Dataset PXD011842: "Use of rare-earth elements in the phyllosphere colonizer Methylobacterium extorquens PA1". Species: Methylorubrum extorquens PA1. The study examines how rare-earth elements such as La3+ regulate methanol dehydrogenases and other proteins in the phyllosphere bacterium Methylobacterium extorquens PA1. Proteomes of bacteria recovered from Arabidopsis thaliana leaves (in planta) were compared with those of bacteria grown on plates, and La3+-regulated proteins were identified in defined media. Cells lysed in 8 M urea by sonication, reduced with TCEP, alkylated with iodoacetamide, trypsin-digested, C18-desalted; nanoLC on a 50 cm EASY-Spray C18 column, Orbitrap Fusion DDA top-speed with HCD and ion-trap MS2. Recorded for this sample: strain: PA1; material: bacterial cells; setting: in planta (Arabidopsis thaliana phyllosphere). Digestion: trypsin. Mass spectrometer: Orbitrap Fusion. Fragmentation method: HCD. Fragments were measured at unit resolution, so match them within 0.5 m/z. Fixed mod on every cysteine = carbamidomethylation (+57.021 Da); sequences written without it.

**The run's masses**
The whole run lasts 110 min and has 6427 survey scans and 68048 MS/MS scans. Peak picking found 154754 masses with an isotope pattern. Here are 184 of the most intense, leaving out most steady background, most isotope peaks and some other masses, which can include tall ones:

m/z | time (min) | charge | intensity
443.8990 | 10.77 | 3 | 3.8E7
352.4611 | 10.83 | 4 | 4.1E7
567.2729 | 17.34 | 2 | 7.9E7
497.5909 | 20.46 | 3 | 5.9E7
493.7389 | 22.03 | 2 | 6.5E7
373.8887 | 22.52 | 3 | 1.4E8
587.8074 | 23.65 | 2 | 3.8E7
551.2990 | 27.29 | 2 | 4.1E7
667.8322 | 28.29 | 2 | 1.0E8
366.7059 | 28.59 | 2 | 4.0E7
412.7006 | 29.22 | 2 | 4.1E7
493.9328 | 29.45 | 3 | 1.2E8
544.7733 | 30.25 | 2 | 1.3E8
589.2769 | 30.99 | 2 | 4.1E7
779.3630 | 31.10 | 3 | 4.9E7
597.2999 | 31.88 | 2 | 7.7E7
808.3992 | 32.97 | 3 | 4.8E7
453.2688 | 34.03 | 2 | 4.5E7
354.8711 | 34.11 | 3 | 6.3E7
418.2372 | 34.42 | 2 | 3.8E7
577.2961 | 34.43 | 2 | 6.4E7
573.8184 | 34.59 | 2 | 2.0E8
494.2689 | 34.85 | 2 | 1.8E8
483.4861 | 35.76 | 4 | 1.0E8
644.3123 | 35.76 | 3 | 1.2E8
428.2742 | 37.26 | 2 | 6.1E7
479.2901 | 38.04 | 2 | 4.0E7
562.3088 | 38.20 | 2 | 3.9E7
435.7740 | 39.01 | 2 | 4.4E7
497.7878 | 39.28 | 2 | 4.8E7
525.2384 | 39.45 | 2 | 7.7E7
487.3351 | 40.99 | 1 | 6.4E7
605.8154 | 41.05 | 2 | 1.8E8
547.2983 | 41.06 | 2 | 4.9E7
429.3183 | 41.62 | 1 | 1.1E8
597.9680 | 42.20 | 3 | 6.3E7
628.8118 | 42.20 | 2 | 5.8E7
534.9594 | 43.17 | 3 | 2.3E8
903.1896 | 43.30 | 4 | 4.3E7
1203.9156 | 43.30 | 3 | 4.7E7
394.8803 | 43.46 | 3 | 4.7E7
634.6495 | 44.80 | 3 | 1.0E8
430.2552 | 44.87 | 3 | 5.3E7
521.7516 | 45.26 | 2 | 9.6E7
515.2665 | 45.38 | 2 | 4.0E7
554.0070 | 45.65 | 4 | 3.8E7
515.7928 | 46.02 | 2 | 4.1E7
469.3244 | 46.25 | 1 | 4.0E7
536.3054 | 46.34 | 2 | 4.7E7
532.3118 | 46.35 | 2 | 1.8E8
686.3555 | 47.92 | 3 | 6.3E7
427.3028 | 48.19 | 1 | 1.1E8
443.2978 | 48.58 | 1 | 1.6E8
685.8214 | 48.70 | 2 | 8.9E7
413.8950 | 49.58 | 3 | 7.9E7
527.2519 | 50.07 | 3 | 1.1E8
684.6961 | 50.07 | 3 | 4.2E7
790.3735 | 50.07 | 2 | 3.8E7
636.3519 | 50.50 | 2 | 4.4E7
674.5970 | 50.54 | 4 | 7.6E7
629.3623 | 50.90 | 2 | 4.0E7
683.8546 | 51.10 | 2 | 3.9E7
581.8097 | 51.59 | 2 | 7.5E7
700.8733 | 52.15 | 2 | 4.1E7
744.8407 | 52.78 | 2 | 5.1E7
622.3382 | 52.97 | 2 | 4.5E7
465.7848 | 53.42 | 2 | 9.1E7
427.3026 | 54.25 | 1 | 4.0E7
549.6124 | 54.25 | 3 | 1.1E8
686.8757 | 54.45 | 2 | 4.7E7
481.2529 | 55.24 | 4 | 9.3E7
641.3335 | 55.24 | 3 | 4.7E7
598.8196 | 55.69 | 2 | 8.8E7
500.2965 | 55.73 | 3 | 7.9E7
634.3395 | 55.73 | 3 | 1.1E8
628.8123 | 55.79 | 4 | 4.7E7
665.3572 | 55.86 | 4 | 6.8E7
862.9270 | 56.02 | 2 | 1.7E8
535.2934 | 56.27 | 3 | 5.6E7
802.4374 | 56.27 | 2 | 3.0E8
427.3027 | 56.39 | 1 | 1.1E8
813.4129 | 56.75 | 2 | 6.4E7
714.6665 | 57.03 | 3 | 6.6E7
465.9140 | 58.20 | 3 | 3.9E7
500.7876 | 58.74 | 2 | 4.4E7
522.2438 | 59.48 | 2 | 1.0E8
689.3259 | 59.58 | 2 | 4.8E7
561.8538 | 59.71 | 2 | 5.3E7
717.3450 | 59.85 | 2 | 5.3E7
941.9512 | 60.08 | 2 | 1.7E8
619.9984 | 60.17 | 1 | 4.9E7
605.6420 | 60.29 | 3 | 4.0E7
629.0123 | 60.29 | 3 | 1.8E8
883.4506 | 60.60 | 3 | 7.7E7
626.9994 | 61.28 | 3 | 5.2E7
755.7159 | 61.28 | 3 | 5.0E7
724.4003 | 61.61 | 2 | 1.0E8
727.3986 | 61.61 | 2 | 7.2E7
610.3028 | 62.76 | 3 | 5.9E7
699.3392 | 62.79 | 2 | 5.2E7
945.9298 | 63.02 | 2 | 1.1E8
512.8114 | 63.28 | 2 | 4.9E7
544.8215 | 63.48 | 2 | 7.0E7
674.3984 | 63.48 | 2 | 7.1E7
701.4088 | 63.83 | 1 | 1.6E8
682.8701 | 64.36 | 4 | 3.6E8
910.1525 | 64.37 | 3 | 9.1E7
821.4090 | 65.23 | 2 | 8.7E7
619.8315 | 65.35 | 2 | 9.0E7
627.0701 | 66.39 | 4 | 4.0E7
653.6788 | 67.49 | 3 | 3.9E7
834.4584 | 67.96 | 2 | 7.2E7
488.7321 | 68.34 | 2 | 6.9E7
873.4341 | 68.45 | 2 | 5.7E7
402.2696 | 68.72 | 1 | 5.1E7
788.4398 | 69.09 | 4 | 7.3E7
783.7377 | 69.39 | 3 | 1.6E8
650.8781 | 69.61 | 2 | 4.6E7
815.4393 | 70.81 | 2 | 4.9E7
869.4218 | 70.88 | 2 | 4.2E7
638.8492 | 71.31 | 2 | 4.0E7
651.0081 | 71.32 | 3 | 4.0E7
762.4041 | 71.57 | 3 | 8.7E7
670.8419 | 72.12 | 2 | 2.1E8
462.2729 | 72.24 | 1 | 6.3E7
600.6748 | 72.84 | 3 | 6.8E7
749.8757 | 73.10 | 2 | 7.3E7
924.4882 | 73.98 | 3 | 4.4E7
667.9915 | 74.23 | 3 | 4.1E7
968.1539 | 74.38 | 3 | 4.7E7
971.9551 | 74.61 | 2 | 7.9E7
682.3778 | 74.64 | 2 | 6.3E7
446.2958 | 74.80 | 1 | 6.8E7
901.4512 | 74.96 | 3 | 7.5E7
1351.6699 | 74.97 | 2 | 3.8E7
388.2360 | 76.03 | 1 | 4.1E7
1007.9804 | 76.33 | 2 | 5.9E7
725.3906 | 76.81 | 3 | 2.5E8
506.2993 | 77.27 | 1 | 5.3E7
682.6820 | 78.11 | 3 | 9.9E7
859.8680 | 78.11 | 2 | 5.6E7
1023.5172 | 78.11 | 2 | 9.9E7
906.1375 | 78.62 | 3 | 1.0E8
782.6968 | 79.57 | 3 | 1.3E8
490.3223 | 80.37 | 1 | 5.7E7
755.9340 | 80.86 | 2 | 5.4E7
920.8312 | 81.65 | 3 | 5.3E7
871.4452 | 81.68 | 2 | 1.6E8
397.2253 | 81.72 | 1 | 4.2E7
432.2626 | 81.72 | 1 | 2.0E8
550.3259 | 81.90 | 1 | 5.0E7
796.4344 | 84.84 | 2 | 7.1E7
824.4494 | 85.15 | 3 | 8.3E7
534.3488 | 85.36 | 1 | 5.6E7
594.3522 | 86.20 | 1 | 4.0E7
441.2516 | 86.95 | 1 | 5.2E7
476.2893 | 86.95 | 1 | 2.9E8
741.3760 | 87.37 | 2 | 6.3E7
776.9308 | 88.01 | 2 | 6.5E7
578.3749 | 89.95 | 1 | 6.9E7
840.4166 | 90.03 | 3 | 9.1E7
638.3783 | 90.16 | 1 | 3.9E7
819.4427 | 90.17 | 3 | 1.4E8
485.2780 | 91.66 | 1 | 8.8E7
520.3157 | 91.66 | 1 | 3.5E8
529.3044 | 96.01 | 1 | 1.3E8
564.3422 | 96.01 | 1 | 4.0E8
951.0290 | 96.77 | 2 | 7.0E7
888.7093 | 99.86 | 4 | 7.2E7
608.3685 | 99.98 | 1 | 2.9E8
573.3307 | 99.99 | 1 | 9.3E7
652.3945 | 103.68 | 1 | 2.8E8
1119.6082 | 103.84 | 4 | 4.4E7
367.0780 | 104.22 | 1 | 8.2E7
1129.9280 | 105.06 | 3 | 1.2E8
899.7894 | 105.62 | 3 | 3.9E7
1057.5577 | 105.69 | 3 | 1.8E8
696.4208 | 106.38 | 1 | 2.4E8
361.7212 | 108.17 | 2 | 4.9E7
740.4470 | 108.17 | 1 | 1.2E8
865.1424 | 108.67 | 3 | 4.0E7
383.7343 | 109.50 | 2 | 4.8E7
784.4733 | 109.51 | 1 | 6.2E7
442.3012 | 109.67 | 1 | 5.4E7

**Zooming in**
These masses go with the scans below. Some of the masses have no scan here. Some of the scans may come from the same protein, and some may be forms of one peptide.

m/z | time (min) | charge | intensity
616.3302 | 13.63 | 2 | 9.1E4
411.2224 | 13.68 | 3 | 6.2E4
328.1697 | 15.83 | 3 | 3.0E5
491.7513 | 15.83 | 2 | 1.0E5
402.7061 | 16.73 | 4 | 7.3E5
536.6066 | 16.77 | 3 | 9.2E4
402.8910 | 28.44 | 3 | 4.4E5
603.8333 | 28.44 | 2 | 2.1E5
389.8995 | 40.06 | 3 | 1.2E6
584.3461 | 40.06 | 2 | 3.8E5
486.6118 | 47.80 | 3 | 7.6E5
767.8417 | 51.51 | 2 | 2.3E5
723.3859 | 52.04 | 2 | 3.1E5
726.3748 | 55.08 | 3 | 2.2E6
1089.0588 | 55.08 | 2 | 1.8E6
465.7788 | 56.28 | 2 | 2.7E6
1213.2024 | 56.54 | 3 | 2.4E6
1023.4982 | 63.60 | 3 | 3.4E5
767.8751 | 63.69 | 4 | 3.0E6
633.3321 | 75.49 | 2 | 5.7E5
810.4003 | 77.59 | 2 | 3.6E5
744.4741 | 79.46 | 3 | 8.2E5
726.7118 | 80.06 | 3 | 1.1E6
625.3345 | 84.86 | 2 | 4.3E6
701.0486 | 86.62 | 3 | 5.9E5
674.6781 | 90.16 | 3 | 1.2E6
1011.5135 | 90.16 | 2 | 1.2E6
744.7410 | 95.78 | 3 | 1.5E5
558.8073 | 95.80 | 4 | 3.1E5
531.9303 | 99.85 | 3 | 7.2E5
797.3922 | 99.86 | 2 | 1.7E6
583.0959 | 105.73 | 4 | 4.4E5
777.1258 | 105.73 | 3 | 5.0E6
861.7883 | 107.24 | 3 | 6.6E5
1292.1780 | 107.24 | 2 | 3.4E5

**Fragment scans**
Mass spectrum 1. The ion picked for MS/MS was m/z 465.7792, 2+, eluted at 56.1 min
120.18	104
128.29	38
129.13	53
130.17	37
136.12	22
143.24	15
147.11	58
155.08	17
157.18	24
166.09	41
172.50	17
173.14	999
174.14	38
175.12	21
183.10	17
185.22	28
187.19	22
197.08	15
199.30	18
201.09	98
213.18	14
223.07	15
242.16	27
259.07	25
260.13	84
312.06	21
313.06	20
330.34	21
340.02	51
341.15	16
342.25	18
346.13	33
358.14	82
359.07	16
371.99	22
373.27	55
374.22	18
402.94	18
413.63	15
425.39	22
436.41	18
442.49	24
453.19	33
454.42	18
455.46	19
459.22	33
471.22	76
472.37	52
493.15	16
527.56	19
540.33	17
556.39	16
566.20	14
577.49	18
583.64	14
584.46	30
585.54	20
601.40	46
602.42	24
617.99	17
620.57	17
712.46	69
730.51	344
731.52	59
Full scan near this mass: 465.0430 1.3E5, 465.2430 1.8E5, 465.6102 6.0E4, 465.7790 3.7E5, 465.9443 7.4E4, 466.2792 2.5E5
Putative peptide: SIEEVLLK (99%)
From: Ribonuclease E (rne, B7KYL2, Methylorubrum extorquens)
Marked peaks: 129.13 = y1-H2O | 147.11 = y1 | 173.14 = a2 | 201.09 = b2 | 242.16 = y2-H2O | 260.13 = y2 | 312.06 = b3-H2O | 373.27 = y3 | 374.22 = y3 isotope | 459.22 = b4 | 584.46 = y5-NH3 | 601.40 = y5 | 602.42 = y5 isotope | 712.46 = y6-H2O | 730.51 = y6 | 731.52 = y6 isotope

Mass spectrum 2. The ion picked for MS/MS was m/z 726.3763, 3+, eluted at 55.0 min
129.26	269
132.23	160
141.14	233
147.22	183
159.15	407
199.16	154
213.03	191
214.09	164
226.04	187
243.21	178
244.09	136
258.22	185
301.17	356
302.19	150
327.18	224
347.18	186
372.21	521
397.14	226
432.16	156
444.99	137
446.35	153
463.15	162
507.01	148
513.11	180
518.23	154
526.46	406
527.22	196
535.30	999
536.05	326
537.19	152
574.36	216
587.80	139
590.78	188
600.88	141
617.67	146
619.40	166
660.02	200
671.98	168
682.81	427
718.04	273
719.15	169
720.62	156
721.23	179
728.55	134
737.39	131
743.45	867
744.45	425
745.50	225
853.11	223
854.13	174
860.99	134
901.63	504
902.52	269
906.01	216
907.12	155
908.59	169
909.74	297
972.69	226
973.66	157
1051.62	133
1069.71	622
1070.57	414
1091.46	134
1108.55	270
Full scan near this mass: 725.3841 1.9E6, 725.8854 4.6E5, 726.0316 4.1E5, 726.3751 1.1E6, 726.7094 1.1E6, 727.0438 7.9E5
Putative peptide: SAVNYTTENQPAGTPTVVSIK (99%)
From: MFS transporter (BK022_01550, A0A1S1P8S3, Methylorubrum extorquens)
Marked peaks: 141.14 = b2-H2O | 147.22 = y1 | 159.15 = b2 | 243.21 = y2-NH3 | 258.22 = b3 | 347.18 = y3 | 372.21 = b4 | 446.35 = y4 | 526.46 = y11-H2O 2+ | 535.30 = b5 | 718.04 = b14 2+ | 721.23 = y14 2+ | 737.39 = b7 | 743.45 = y7 | 744.45 = y7 isotope | 901.63 = y9 | 902.52 = y9 isotope | 972.69 = y10 | 973.66 = y10 isotope | 1069.71 = y11 | 1070.57 = y11 isotope | 1108.55 = b10

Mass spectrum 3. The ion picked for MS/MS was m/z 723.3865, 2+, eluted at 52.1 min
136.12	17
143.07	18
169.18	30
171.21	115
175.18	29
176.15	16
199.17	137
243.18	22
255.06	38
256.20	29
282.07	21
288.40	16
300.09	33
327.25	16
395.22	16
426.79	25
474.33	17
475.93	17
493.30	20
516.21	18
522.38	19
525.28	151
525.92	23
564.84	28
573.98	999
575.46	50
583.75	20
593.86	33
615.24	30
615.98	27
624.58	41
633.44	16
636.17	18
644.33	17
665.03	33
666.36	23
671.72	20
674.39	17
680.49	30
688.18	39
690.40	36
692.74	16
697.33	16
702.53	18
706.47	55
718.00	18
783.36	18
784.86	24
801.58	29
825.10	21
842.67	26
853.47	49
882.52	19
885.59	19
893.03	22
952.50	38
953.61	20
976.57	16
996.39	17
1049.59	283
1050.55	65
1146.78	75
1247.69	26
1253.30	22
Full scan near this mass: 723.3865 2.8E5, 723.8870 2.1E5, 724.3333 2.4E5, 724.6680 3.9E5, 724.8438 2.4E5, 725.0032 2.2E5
Putative peptide: VVTPPVYDTVAER (99%)
From: Uncharacterized protein (KEC54_21875, A0AAX3WBV0, Methylorubrum extorquens)
Marked peaks: 136.12 = imm Y | 171.21 = a2 | 175.18 = y1 | 199.17 = b2 | 474.33 = y4 | 525.28 = y9 2+ | 573.98 = y10 2+ | 624.58 = y11 2+ | 690.40 = y6 | 952.50 = y8 | 953.61 = y8 isotope | 1049.59 = y9 | 1050.55 = y9 isotope | 1146.78 = y10 | 1247.69 = y11

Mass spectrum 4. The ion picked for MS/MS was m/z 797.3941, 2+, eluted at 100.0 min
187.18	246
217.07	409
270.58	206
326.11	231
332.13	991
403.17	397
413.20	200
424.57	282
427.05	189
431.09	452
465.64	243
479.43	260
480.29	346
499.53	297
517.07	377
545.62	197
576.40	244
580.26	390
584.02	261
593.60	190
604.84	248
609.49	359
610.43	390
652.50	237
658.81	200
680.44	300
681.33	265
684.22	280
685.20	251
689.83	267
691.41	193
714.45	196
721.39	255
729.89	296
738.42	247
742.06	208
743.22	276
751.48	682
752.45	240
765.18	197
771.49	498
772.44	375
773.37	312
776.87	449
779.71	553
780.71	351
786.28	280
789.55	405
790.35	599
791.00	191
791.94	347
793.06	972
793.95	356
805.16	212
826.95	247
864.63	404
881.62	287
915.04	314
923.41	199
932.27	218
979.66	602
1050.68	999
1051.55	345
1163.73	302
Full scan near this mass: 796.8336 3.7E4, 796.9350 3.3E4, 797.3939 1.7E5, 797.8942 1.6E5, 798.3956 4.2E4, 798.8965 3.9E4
Putative peptide: SEDVLADIAAEFGTR (99%)
From: Short-chain dehydrogenase (BK022_05570, A0A1S1PBR2, Methylorubrum extorquens)
Marked peaks: 217.07 = b2 | 332.13 = b3 | 413.20 = b4-H2O | 431.09 = b4 | 480.29 = y4 | 609.49 = y5 | 680.44 = y6 | 751.48 = y7 | 752.45 = y7 isotope | 864.63 = y8 | 979.66 = y9 | 1050.68 = y10 | 1051.55 = y10 isotope | 1163.73 = y11

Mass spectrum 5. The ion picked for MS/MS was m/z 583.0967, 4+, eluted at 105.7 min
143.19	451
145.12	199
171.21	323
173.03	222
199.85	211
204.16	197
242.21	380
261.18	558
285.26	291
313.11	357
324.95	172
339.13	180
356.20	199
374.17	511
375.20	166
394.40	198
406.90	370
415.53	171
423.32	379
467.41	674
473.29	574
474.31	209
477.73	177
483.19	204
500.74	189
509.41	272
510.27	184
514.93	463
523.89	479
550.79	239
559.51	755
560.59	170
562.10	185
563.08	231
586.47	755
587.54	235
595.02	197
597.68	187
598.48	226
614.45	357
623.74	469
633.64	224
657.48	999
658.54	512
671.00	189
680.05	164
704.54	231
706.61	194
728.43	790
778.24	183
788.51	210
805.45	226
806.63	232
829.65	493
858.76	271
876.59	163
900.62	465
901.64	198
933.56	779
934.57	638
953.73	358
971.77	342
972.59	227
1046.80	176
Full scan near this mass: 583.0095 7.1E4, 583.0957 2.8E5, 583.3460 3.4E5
Putative peptide: ATLHPLATAGLAAGLAATAALVLGGK (99%)
From: Short-chain dehydrogenase (BK022_05570, A0A1S1PBR2, Methylorubrum extorquens)
Marked peaks: 145.12 = a2 | 173.03 = b2 | 204.16 = y2 | 261.18 = y3 | 374.17 = y4 | 375.20 = y4 isotope | 415.53 = y9 2+ | 423.32 = b4 | 467.41 = b10 2+ | 473.29 = y5 | 474.31 = y5 isotope | 523.89 = b11 2+ | 559.51 = b12 2+ | 586.47 = y6 | 587.54 = y6 isotope | 595.02 = b13 2+ | 623.74 = b14 2+ | 657.48 = y7 | 658.54 = y7 isotope | 671.00 = b15-H2O 2+ | 680.05 = b15 2+ | 704.54 = b7 | 706.61 = b16-H2O 2+ | 728.43 = y8 | 805.45 = b8 | 829.65 = y9 | 876.59 = b9 | 900.62 = y10 | 901.64 = y10 isotope | 933.56 = b10 | 971.77 = y11 | 972.59 = y11 isotope | 1046.80 = b11

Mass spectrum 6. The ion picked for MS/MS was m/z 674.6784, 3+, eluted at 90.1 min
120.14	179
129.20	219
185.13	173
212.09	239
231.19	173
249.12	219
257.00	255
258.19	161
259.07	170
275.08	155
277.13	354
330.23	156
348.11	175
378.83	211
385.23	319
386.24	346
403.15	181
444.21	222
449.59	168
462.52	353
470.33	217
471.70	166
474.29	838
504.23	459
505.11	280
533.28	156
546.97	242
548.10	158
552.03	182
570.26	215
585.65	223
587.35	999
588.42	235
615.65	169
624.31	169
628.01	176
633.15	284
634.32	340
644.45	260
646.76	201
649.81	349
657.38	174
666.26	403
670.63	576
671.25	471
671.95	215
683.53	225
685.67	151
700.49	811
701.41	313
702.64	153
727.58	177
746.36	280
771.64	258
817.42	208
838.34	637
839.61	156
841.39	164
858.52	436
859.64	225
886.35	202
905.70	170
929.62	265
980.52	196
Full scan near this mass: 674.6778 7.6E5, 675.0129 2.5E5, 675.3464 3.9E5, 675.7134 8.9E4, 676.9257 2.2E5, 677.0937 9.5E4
Putative peptide: EFAPGAYDELASAIIAQQK (99%)
From: Short-chain dehydrogenase (BK022_05570, A0A1S1PBR2, Methylorubrum extorquens)
Marked peaks: 120.14 = imm F | 249.12 = a2 | 275.08 = y2 | 277.13 = b2 | 348.11 = b3 | 385.23 = y3-H2O | 386.24 = y7 2+ or y3-NH3 | 403.15 = y3 | 474.29 = y4 | 587.35 = y5 | 588.42 = y5 isotope | 700.49 = y6 | 701.41 = y6 isotope | 771.64 = y7 | 838.34 = y16 2+ | 858.52 = y8 | 859.64 = y8 isotope | 929.62 = y9 or b18-H2O 2+ | 980.52 = b9

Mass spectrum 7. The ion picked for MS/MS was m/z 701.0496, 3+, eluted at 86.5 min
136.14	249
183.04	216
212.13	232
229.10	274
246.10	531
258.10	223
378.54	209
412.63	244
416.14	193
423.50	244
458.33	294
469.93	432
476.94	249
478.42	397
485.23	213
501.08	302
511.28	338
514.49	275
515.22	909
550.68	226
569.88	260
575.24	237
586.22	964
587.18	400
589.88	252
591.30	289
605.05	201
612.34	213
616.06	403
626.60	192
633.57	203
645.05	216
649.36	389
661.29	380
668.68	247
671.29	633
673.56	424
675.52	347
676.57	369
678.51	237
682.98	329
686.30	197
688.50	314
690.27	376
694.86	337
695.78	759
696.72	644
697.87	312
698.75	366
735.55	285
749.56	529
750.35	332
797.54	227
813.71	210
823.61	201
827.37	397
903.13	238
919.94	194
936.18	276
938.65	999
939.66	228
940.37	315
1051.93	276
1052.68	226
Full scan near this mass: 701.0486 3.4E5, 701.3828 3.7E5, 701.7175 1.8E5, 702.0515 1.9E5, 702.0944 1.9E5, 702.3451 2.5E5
Putative peptide: VLLRDIIDLEATYAGPDAR (99%)
From: RNA polymerase sigma factor RpoD (rpoD, A0A2N9AYB8, Methylorubrum extorquens)
Marked peaks: 136.14 = imm Y | 229.10 = y2-NH3 | 246.10 = y2 | 258.10 = y5 2+ | 458.33 = y4 | 469.93 = b8 2+ | 515.22 = y5 | 586.22 = y6 | 587.18 = y6 isotope | 591.30 = b10 2+ | 626.60 = b11 2+ | 823.61 = b7 | 919.94 = b17-NH3 2+ or b17-H2O 2+ | 938.65 = b8 | 939.66 = b8 isotope

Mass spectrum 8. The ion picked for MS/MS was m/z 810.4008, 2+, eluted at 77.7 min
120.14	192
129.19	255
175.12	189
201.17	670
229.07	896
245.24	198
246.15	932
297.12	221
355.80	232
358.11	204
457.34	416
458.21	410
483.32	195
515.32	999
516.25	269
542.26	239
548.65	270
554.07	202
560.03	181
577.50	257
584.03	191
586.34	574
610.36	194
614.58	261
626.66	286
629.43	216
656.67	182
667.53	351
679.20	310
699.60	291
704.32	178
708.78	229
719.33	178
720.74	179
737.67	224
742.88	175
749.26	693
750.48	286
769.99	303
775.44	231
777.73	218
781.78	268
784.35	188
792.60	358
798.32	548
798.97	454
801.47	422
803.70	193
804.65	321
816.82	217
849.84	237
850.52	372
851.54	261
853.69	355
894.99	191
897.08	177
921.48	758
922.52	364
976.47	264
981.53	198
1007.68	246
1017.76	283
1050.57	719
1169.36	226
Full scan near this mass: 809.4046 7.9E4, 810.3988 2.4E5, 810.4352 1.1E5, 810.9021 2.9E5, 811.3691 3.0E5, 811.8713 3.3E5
Against scan 7, this peptide measures about 481.34 Da lighter. Shared peaks include that scan's y2, y5 and y6. Shifted by that mass: scan 7's b8 to 457.34 (b4 here).
Putative peptide: DIIDLEATYAGPDAR (99%)
From: RNA polymerase sigma factor RpoD (rpoD, A0A2N9AYB8, Methylorubrum extorquens)
Marked peaks: 175.12 = y1 | 201.17 = a2 | 229.07 = b2 | 246.15 = y2 | 457.34 = b4 | 515.32 = y5 | 516.25 = y5 isotope | 542.26 = a5 | 586.34 = y6 | 699.60 = b6 | 749.26 = y7 | 801.47 = prec-H2O 2+ | 850.52 = y8 | 851.54 = y8 isotope | 921.48 = y9 | 922.52 = y9 isotope | 1050.57 = y10

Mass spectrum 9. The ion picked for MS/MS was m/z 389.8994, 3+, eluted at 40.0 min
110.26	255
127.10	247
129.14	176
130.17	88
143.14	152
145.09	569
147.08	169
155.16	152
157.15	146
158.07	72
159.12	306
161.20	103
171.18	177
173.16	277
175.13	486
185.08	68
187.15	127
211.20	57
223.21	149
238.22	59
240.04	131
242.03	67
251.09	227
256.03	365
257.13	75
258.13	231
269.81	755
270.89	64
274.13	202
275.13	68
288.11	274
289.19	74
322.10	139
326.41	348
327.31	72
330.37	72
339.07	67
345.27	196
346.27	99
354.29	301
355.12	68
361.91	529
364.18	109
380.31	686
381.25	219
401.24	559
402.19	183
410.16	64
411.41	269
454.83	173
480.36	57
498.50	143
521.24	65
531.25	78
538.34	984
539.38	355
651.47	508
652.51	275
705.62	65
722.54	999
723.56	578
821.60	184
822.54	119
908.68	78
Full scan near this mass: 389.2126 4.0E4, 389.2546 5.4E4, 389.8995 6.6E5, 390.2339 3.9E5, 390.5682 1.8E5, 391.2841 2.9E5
Putative peptide: ATSSVALHILR (99%)
From: Ribonuclease E (rne, B7KYL2, Methylorubrum extorquens)
Marked peaks: 110.26 = imm H | 145.09 = a2 | 155.16 = b2-H2O | 157.15 = y1-H2O | 173.16 = b2 | 175.13 = y1 | 242.03 = b3-H2O | 269.81 = y4 2+ | 288.11 = y2 | 326.41 = y5 2+ | 361.91 = y6 2+ | 401.24 = y3 | 402.19 = y3 isotope | 411.41 = y7 2+ | 454.83 = y8 2+ | 498.50 = y9 2+ | 521.24 = y4-NH3 | 538.34 = y4 | 539.38 = y4 isotope | 651.47 = y5 | 652.51 = y5 isotope | 722.54 = y6 | 723.56 = y6 isotope | 821.60 = y7 | 822.54 = y7 isotope | 908.68 = y8

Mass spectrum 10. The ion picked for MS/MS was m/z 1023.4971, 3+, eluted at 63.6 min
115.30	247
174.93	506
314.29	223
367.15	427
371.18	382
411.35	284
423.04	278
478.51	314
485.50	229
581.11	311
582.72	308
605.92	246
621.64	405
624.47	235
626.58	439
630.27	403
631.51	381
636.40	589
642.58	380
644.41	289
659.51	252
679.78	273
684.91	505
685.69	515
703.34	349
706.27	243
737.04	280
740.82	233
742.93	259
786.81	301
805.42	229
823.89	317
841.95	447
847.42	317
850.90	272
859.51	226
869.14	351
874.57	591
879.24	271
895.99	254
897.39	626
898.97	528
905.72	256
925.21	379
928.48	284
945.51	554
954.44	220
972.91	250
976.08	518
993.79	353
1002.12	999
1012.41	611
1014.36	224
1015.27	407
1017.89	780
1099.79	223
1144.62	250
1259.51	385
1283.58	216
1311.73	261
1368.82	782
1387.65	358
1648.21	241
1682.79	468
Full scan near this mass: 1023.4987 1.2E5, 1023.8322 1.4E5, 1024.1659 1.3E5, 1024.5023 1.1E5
Putative peptide: ATERDDADAAQDQPTDGPLLDLTDAAVKR (90%)
From: RNA polymerase sigma factor RpoD (rpoD, A0A2N9AYB8, Methylorubrum extorquens)
Marked peaks: 174.93 = y1 | 630.27 = b12 2+ | 642.58 = y18 3+ | 659.51 = y6 | 841.95 = y16 2+ or b16-H2O 2+ | 850.90 = b16 2+ | 874.57 = b8 | 879.24 = b17 2+ | 905.72 = y17 2+ | 945.51 = b9 | 954.44 = y18-H2O 2+ or y18-NH3 2+ | 1017.89 = prec-H2O 3+ | 1144.62 = b11 | 1259.51 = b12 | 1311.73 = y12 | 1368.82 = y13 | 1387.65 = b13

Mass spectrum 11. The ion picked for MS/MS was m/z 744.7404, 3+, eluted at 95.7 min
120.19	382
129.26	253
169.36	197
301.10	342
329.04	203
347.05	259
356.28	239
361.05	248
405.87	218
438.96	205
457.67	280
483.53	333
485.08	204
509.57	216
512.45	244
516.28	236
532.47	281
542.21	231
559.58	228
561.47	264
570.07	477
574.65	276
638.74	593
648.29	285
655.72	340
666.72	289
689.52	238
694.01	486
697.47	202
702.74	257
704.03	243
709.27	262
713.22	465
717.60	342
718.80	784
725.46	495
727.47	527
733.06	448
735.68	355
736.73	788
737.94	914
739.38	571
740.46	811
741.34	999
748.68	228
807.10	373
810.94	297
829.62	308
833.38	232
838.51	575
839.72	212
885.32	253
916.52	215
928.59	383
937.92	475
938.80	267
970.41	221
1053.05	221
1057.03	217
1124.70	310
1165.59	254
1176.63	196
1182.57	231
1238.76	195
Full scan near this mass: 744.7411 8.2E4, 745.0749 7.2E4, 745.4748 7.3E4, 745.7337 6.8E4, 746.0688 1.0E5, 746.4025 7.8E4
Putative peptide: LRDLAGLVVIDFIDMEEKR (90%)
From: Ribonuclease E (rne, B7KYL2, Methylorubrum extorquens)
Marked peaks: 120.19 = imm F | 561.47 = y4 | 713.22 = b13 2+ | 739.38 = b7 | 807.10 = y6 | 838.51 = b8 | 1165.59 = b11 | 1182.57 = y9

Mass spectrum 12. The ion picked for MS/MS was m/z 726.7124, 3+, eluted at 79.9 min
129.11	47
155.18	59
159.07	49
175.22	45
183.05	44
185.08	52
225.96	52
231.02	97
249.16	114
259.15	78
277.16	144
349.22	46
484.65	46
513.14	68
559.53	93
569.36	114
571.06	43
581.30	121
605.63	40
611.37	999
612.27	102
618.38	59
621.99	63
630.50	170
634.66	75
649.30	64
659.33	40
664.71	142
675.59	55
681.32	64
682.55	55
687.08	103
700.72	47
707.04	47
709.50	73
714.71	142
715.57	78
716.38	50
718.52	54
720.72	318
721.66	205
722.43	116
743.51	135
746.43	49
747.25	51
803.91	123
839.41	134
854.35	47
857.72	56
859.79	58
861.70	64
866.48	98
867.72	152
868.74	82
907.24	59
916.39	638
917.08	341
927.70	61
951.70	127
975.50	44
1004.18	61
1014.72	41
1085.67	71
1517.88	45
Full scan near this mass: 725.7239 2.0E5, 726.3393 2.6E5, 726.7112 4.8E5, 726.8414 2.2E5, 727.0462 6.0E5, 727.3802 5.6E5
Against scan 6, this peptide measures about 156.10 Da heavier. The peaks in common include that scan's b2. Shifted by that mass: that scan's y3 to 559.53 (y4 here), y4 to 630.50 (y5 here), y5 to 743.51 (y6 here), y7 to 927.70 (y8 here), y8 to 1014.72 (y9 here).
Putative peptide: EFAPGAYDELASAIIAQQKR (99%)
From: Short-chain dehydrogenase (BK022_05570, A0A1S1PBR2, Methylorubrum extorquens)
Marked peaks: 175.22 = y1 | 249.16 = a2 | 259.15 = b2-H2O | 277.16 = b2 | 559.53 = y4 | 611.37 = y17 3+ | 630.50 = y5 | 664.71 = y12 2+ | 709.50 = b14-H2O 2+ | 720.72 = prec-H2O 3+ | 743.51 = y6 | 803.91 = y14 2+ | 839.41 = y15 2+ | 867.72 = y16 2+ | 907.24 = y17-H2O 2+ | 916.39 = y17 2+ | 927.70 = y8 | 951.70 = y18 2+ | 1014.72 = y9 | 1085.67 = y10

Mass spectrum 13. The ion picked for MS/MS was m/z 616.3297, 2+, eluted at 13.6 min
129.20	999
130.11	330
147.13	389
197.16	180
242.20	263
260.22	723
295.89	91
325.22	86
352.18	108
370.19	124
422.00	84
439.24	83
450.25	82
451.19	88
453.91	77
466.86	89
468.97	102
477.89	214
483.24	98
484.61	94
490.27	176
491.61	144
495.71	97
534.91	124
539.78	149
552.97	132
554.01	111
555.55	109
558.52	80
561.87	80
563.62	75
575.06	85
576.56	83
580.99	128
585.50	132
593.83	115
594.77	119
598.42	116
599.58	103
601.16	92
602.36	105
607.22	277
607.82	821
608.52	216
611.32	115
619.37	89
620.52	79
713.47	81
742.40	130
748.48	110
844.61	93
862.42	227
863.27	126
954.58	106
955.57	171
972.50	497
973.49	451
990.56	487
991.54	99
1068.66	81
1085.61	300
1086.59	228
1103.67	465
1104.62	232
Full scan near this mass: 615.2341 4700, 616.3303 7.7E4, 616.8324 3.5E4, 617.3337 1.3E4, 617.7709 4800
Putative peptide: KLQNEETELK (99%)
From: RNA polymerase sigma factor RpoD (rpoD, A0A2N9AYB8, Methylorubrum extorquens)
Marked peaks: 129.20 = y1-H2O | 147.13 = y1 | 242.20 = b2 | 260.22 = y2 | 352.18 = b3-H2O | 370.19 = b3 | 490.27 = y4 | 602.36 = y5-NH3 | 607.82 = prec-H2O 2+ | 619.37 = y5 | 742.40 = b6 | 748.48 = y6 | 862.42 = y7 | 863.27 = y7 isotope | 972.50 = b8 | 990.56 = y8 | 991.54 = y8 isotope | 1085.61 = b9 | 1103.67 = y9 | 1104.62 = y9 isotope

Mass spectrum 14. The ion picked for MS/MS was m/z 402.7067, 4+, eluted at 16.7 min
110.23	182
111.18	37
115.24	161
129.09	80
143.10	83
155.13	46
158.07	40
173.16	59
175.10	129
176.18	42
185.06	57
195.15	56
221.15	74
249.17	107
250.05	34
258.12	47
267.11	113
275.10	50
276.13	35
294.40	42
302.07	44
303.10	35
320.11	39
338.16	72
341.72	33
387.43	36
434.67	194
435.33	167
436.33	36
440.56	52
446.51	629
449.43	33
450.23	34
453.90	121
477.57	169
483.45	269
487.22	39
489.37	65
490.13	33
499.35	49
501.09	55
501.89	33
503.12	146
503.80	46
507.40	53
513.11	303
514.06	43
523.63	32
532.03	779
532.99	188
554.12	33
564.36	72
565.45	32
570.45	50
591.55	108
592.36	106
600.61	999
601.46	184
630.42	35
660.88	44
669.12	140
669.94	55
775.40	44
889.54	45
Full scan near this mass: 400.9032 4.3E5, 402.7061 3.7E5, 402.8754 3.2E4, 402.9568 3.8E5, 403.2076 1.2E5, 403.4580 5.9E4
Putative peptide: AAEHHGVARDEFLR (99%)
From: RNA polymerase sigma factor RpoD (rpoD, A0A2N9AYB8, Methylorubrum extorquens)
Marked peaks: 110.23 = imm H | 115.24 = a2 | 143.10 = b2 | 175.10 = y1 | 387.43 = b8 2+ | 435.33 = y3 | 436.33 = y3 isotope | 446.51 = y11 3+ | 453.90 = y7 2+ | 503.12 = y8 2+ | 513.11 = y13 3+ | 532.03 = y9 2+ | 564.36 = y4 | 565.45 = y4 isotope | 591.55 = y10-H2O 2+ | 600.61 = y10 2+ | 669.12 = y11 2+

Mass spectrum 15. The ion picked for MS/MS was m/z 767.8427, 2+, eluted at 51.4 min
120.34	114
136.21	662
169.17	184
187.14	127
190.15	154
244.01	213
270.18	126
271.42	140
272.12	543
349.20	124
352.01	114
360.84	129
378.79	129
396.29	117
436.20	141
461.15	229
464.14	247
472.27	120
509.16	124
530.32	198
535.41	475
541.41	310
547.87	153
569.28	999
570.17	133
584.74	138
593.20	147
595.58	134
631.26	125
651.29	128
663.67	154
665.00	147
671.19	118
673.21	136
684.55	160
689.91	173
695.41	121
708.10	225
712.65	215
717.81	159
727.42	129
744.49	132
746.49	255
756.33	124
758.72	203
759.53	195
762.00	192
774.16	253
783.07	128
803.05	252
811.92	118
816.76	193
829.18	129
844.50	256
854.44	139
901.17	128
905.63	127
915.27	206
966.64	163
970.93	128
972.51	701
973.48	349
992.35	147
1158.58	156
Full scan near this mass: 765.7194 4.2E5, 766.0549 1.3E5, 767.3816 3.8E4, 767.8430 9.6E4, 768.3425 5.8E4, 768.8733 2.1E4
Putative peptide: VGYGWGACDPAEPR (99%)
From: MBL fold metallo-hydrolase (KEC54_23470, A0AAX3WFM1, Methylorubrum extorquens)
Marked peaks: 136.21 = imm Y | 272.12 = y2 | 349.20 = a4 | 472.27 = y4 | 535.41 = a5 | 569.28 = y5 | 570.17 = y5 isotope | 684.55 = y6 | 689.91 = y12 2+ | 758.72 = prec-H2O 2+ | 844.50 = y7 | 915.27 = y8 | 972.51 = y9 | 973.48 = y9 isotope | 1158.58 = y10

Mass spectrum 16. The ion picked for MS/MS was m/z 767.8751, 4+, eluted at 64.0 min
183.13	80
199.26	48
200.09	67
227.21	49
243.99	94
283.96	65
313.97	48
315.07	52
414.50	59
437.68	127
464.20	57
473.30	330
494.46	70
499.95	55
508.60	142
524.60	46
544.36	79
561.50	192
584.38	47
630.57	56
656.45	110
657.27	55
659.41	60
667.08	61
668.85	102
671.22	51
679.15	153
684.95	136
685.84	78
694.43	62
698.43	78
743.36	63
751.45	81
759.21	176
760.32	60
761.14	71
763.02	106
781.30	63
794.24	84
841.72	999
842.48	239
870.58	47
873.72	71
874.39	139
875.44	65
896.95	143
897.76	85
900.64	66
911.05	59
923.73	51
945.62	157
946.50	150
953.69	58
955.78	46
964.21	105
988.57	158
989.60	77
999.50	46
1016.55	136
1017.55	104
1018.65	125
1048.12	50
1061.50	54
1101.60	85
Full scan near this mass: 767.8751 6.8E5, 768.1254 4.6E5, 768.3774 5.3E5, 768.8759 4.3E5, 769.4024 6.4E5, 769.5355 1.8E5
Putative peptide: ATERDDADAAQDQPTDGPLLDLTDAAVKR (99%)
From: RNA polymerase sigma factor RpoD (rpoD, A0A2N9AYB8, Methylorubrum extorquens)
Marked peaks: 437.68 = b8 2+ | 473.30 = y4 | 508.60 = b10 2+ | 544.36 = y5 | 561.50 = y16 3+ | 656.45 = y12 2+ | 659.41 = y6 | 684.95 = y13 2+ or y19 3+ | 694.43 = b13 2+ | 759.21 = b7 | 841.72 = y16 2+ | 874.39 = b8 | 875.44 = b8 isotope | 988.57 = y9 | 989.60 = y9 isotope | 1016.55 = b10 | 1017.55 = b10 isotope | 1101.60 = y10

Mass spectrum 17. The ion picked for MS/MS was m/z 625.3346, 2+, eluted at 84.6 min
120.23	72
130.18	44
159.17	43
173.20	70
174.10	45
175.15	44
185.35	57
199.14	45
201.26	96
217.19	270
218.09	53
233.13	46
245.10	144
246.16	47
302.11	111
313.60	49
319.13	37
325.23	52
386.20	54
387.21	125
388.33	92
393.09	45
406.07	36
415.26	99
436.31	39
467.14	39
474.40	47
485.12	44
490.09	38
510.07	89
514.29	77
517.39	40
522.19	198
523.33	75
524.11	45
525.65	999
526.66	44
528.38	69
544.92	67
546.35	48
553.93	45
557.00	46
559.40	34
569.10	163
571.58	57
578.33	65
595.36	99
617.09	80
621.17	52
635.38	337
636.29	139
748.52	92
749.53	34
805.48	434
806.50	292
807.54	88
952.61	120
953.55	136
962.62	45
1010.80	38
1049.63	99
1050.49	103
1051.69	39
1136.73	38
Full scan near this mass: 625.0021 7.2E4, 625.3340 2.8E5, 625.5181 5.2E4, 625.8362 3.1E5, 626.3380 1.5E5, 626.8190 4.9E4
Putative peptide: ISPFGLLEMSR (99%)
From: Ribonuclease E (rne, B7KYL2, Methylorubrum extorquens)
Marked peaks: 120.23 = imm F | 173.20 = a2 | 175.15 = y1 | 201.26 = b2 | 245.10 = y2-NH3 | 474.40 = a5 | 522.19 = y4 | 523.33 = y4 isotope | 525.65 = y9 2+ | 569.10 = y10 2+ | 635.38 = y5 | 636.29 = y5 isotope | 748.52 = y6 | 749.53 = y6 isotope | 805.48 = y7 | 806.50 = y7 isotope | 952.61 = y8 | 1049.63 = y9 | 1136.73 = y10

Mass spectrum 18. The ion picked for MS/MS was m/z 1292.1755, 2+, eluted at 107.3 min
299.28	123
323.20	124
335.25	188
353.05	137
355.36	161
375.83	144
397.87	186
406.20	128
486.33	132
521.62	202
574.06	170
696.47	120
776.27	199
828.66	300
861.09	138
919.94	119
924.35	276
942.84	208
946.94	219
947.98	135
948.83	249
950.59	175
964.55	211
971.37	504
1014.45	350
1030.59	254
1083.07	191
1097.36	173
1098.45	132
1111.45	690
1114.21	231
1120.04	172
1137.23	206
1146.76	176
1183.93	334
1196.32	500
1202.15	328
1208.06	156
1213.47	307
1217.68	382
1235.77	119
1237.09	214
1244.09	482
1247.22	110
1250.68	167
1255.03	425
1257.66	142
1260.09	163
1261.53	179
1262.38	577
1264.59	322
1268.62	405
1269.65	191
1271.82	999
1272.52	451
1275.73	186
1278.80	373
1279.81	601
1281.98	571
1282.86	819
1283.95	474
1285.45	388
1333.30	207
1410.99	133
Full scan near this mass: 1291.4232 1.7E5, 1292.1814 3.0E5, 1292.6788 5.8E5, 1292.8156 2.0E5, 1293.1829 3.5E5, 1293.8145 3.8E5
Putative peptide: GGAIVNVGSIASDLAFPFQGLYATSK (90%)
From: Short-chain dehydrogenase (BK022_05570, A0A1S1PBR2, Methylorubrum extorquens)
Marked peaks: 299.28 = b4 | 335.25 = y3 | 406.20 = y4 | 1014.45 = y9 | 1111.45 = y10 | 1282.86 = prec-H2O 2+

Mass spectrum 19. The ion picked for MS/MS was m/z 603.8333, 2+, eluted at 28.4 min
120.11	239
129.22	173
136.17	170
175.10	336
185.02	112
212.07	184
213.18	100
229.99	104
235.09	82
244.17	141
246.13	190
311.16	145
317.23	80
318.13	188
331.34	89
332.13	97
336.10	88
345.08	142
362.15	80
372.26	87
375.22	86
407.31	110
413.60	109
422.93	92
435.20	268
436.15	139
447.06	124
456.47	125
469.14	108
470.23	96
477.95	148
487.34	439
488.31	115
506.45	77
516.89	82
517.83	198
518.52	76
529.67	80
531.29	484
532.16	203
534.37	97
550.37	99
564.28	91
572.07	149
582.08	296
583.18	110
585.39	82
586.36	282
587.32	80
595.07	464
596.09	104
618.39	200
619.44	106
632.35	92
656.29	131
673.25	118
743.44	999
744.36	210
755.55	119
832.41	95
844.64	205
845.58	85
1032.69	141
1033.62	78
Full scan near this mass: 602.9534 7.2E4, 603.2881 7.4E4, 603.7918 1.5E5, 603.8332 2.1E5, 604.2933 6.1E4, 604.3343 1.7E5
Putative peptide: ATYVVADVGRR (99%)
From: Short-chain dehydrogenase (BK022_05570, A0A1S1PBR2, Methylorubrum extorquens)
Marked peaks: 136.17 = imm Y | 175.10 = y1 | 318.13 = b3-H2O | 331.34 = y2 | 336.10 = b3 | 407.31 = a4 | 435.20 = b4 | 487.34 = y4 | 488.31 = y4 isotope | 506.45 = a5 | 517.83 = y9 2+ | 534.37 = b5 | 595.07 = prec-H2O 2+ | 673.25 = y6 | 1032.69 = b10 | 1033.62 = b10 isotope

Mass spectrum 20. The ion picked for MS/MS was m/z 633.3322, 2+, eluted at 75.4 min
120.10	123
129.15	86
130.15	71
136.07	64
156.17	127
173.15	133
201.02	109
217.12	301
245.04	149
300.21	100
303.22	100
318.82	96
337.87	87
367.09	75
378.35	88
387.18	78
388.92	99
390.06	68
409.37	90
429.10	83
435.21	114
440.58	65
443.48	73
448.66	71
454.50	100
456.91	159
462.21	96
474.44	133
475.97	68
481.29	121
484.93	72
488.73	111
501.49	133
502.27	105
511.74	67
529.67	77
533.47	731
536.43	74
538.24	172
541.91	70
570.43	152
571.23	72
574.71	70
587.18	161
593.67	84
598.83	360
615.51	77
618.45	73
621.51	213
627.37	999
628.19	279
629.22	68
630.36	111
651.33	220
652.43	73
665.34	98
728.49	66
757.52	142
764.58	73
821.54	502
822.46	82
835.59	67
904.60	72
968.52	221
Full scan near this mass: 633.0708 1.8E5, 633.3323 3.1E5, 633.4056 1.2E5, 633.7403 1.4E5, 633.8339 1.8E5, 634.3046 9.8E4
Relative to scan 17, this peptide measures about 16.00 Da heavier. Shared peaks include scan 17's b2. Shifted by that mass, divided by the ion's charge: scan 17's y4 to 538.24, y5 to 651.33, y7 to 821.54, y8 to 968.52, y9 2+ to 533.47.
Putative peptide: ISPFGLLEM(+15.99)SR (99%)
From: Ribonuclease E (rne, B7KYL2, Methylorubrum extorquens)
Marked peaks: 120.10 = imm F | 173.15 = a2 | 201.02 = b2 | 484.93 = y8 2+ | 533.47 = y9 2+ | 538.24 = y4 | 615.51 = b6 | 651.33 = y5 | 652.43 = y5 isotope | 728.49 = b7 | 821.54 = y7 | 822.46 = y7 isotope | 968.52 = y8

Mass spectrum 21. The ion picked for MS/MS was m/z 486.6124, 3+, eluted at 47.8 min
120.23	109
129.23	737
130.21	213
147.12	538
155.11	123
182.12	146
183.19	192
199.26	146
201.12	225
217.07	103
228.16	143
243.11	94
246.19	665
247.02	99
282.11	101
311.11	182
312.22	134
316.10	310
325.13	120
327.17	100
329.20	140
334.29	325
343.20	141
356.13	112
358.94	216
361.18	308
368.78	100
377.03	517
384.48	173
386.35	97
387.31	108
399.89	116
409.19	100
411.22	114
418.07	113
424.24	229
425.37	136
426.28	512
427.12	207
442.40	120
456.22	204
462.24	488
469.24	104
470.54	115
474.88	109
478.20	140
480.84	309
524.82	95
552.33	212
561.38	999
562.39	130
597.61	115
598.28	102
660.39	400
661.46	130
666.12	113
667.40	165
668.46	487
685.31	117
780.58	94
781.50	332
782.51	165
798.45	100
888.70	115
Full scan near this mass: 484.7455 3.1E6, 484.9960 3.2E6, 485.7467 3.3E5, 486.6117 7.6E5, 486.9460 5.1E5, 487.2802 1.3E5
Putative peptide: QAELKDIVVTDVK (99%)
From: RNA polymerase sigma factor RpoD (rpoD, A0A2N9AYB8, Methylorubrum extorquens)
Marked peaks: 147.12 = y1 | 182.12 = b2-H2O | 228.16 = y2-H2O | 246.19 = y2 | 311.11 = b3-H2O | 329.20 = b3 | 334.29 = b6-H2O 2+ | 343.20 = b6 2+ or y3-H2O | 361.18 = y3 | 387.31 = y7 2+ | 399.89 = b7 2+ | 424.24 = b4-H2O | 462.24 = y4 | 480.84 = prec-H2O 3+ | 552.33 = b5-H2O | 561.38 = y5 | 562.39 = y5 isotope | 660.39 = y6 | 661.46 = y6 isotope | 685.31 = b6 | 798.45 = b7

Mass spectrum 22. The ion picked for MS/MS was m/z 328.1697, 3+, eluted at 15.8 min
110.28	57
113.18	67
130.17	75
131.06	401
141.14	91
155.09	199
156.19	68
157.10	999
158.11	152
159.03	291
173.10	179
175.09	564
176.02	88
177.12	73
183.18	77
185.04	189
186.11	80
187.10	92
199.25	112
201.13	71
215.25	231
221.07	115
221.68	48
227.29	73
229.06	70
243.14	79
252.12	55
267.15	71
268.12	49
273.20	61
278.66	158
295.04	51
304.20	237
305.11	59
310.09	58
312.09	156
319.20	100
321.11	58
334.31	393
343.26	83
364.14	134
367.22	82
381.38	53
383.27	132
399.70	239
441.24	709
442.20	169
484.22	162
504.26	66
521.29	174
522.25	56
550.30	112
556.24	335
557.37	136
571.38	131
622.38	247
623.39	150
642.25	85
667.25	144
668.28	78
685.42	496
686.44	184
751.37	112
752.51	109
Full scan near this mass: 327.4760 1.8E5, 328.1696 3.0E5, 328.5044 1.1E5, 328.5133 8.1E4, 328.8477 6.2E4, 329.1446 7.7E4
Putative peptide: IALEDHER (99%)
From: Short-chain dehydrogenase (BK022_05570, A0A1S1PBR2, Methylorubrum extorquens)
Marked peaks: 157.10 = a2 or y1-H2O | 175.09 = y1 | 185.04 = b2 | 278.66 = y4 2+ | 304.20 = y2 | 334.31 = y5-H2O 2+ | 343.26 = y5 2+ | 399.70 = y6 2+ | 441.24 = y3 | 442.20 = y3 isotope | 556.24 = y4 | 557.37 = y4 isotope | 685.42 = y5 | 686.44 = y5 isotope

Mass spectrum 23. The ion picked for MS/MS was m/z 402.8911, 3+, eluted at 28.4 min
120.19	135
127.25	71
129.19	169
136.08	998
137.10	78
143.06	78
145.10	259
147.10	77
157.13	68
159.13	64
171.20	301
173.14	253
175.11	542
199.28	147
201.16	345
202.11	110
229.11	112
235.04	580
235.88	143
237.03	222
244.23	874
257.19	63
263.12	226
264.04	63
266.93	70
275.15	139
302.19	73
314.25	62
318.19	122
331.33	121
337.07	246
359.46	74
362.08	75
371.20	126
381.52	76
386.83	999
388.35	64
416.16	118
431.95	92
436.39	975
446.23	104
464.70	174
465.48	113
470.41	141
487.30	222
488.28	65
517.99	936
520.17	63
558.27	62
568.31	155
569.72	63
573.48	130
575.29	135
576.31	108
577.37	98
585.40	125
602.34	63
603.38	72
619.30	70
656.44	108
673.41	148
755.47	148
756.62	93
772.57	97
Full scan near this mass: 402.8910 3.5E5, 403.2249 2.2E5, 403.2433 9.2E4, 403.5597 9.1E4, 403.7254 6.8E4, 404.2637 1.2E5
Same neutral mass as scan 19, at another charge and at about the same time. The peaks in common include that scan's y1, y2, y4, y6 and y9 2+.
Putative peptide: ATYVVADVGRR (99%)
From: Short-chain dehydrogenase (BK022_05570, A0A1S1PBR2, Methylorubrum extorquens)
Marked peaks: 136.08 = imm Y | 145.10 = a2 | 157.13 = y1-H2O | 173.14 = b2 | 175.11 = y1 | 244.23 = y4 2+ | 314.25 = y2-NH3 | 318.19 = b3-H2O | 331.33 = y2 | 337.07 = y6 2+ | 371.20 = y3-NH3 | 386.83 = y7 2+ | 388.35 = y3 | 436.39 = y8 2+ | 487.30 = y4 | 488.28 = y4 isotope | 517.99 = y9 2+ | 568.31 = y10 2+ | 602.34 = y5 | 673.41 = y6 | 772.57 = y7

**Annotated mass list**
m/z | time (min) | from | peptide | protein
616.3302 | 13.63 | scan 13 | KLQNEETELK | rpoD
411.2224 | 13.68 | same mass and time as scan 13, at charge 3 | KLQNEETELK | rpoD
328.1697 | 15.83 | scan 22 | IALEDHER | Short-chain dehydrogenase (A0A1S1PBR2)
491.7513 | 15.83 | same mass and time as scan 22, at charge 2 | IALEDHER | Short-chain dehydrogenase (A0A1S1PBR2)
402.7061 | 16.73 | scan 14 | AAEHHGVARDEFLR | rpoD
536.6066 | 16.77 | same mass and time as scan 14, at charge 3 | AAEHHGVARDEFLR | rpoD
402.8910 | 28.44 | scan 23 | ATYVVADVGRR | Short-chain dehydrogenase (A0A1S1PBR2)
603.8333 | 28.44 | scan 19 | ATYVVADVGRR | Short-chain dehydrogenase (A0A1S1PBR2)
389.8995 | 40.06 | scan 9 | ATSSVALHILR | rne
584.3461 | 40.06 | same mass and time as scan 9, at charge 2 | ATSSVALHILR | rne
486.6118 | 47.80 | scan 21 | QAELKDIVVTDVK | rpoD
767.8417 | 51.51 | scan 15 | VGYGWGACDPAEPR | MBL fold metallo-hydrolase (A0AAX3WFM1)
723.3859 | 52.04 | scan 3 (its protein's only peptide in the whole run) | VVTPPVYDTVAER | Uncharacterized protein (A0AAX3WBV0) (rests on one peptide)
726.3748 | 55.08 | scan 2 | SAVNYTTENQPAGTPTVVSIK | MFS transporter (A0A1S1P8S3)
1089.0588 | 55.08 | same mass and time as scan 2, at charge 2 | SAVNYTTENQPAGTPTVVSIK | MFS transporter (A0A1S1P8S3)
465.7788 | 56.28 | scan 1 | SIEEVLLK | rne
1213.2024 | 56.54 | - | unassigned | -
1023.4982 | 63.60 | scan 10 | ATERDDADAAQDQPTDGPLLDLTDAAVKR | rpoD
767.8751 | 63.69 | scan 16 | ATERDDADAAQDQPTDGPLLDLTDAAVKR | rpoD
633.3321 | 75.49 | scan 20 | ISPFGLLEM(+15.99)SR | rne
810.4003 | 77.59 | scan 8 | DIIDLEATYAGPDAR | rpoD
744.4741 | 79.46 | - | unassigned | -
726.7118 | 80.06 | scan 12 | EFAPGAYDELASAIIAQQKR | Short-chain dehydrogenase (A0A1S1PBR2)
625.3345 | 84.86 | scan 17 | ISPFGLLEMSR | rne
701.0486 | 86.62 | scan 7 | VLLRDIIDLEATYAGPDAR | rpoD
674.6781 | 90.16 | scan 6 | EFAPGAYDELASAIIAQQK | Short-chain dehydrogenase (A0A1S1PBR2)
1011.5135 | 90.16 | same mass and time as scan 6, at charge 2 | EFAPGAYDELASAIIAQQK | Short-chain dehydrogenase (A0A1S1PBR2)
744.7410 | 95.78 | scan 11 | LRDLAGLVVIDFIDMEEKR | rne
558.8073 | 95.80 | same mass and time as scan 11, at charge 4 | LRDLAGLVVIDFIDMEEKR | rne
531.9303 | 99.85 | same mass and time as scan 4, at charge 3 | SEDVLADIAAEFGTR | Short-chain dehydrogenase (A0A1S1PBR2)
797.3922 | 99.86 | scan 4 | SEDVLADIAAEFGTR | Short-chain dehydrogenase (A0A1S1PBR2)
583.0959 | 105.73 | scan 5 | ATLHPLATAGLAAGLAATAALVLGGK | Short-chain dehydrogenase (A0A1S1PBR2)
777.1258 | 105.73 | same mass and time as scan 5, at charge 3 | ATLHPLATAGLAAGLAATAALVLGGK | Short-chain dehydrogenase (A0A1S1PBR2)
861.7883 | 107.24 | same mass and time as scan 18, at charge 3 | GGAIVNVGSIASDLAFPFQGLYATSK | Short-chain dehydrogenase (A0A1S1PBR2)
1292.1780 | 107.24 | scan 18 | GGAIVNVGSIASDLAFPFQGLYATSK | Short-chain dehydrogenase (A0A1S1PBR2)

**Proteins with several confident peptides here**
- Scans 1, 9, 11, 17 and 20: 4 peptides of Ribonuclease E (rne, B7KYL2, Methylorubrum extorquens). These scans cover residues 604-622, 647-657 and 683-701 of its 1046 residues.
- Scans 4, 5, 6, 12, 18, 19, 22 and 23: 7 peptides of Short-chain dehydrogenase (BK022_05570, A0A1S1PBR2, Methylorubrum extorquens). These scans cover residues 41-66, 101-108, 132-157, 245-264 and 301-326 of its 332 residues.
- Scans 7, 8, 10, 13, 14, 16 and 21: 6 peptides of RNA polymerase sigma factor RpoD (rpoD, A0A2N9AYB8, Methylorubrum extorquens). These scans cover residues 5-33, 193-211, 275-284, 298-310 and 343-356 of its 666 residues.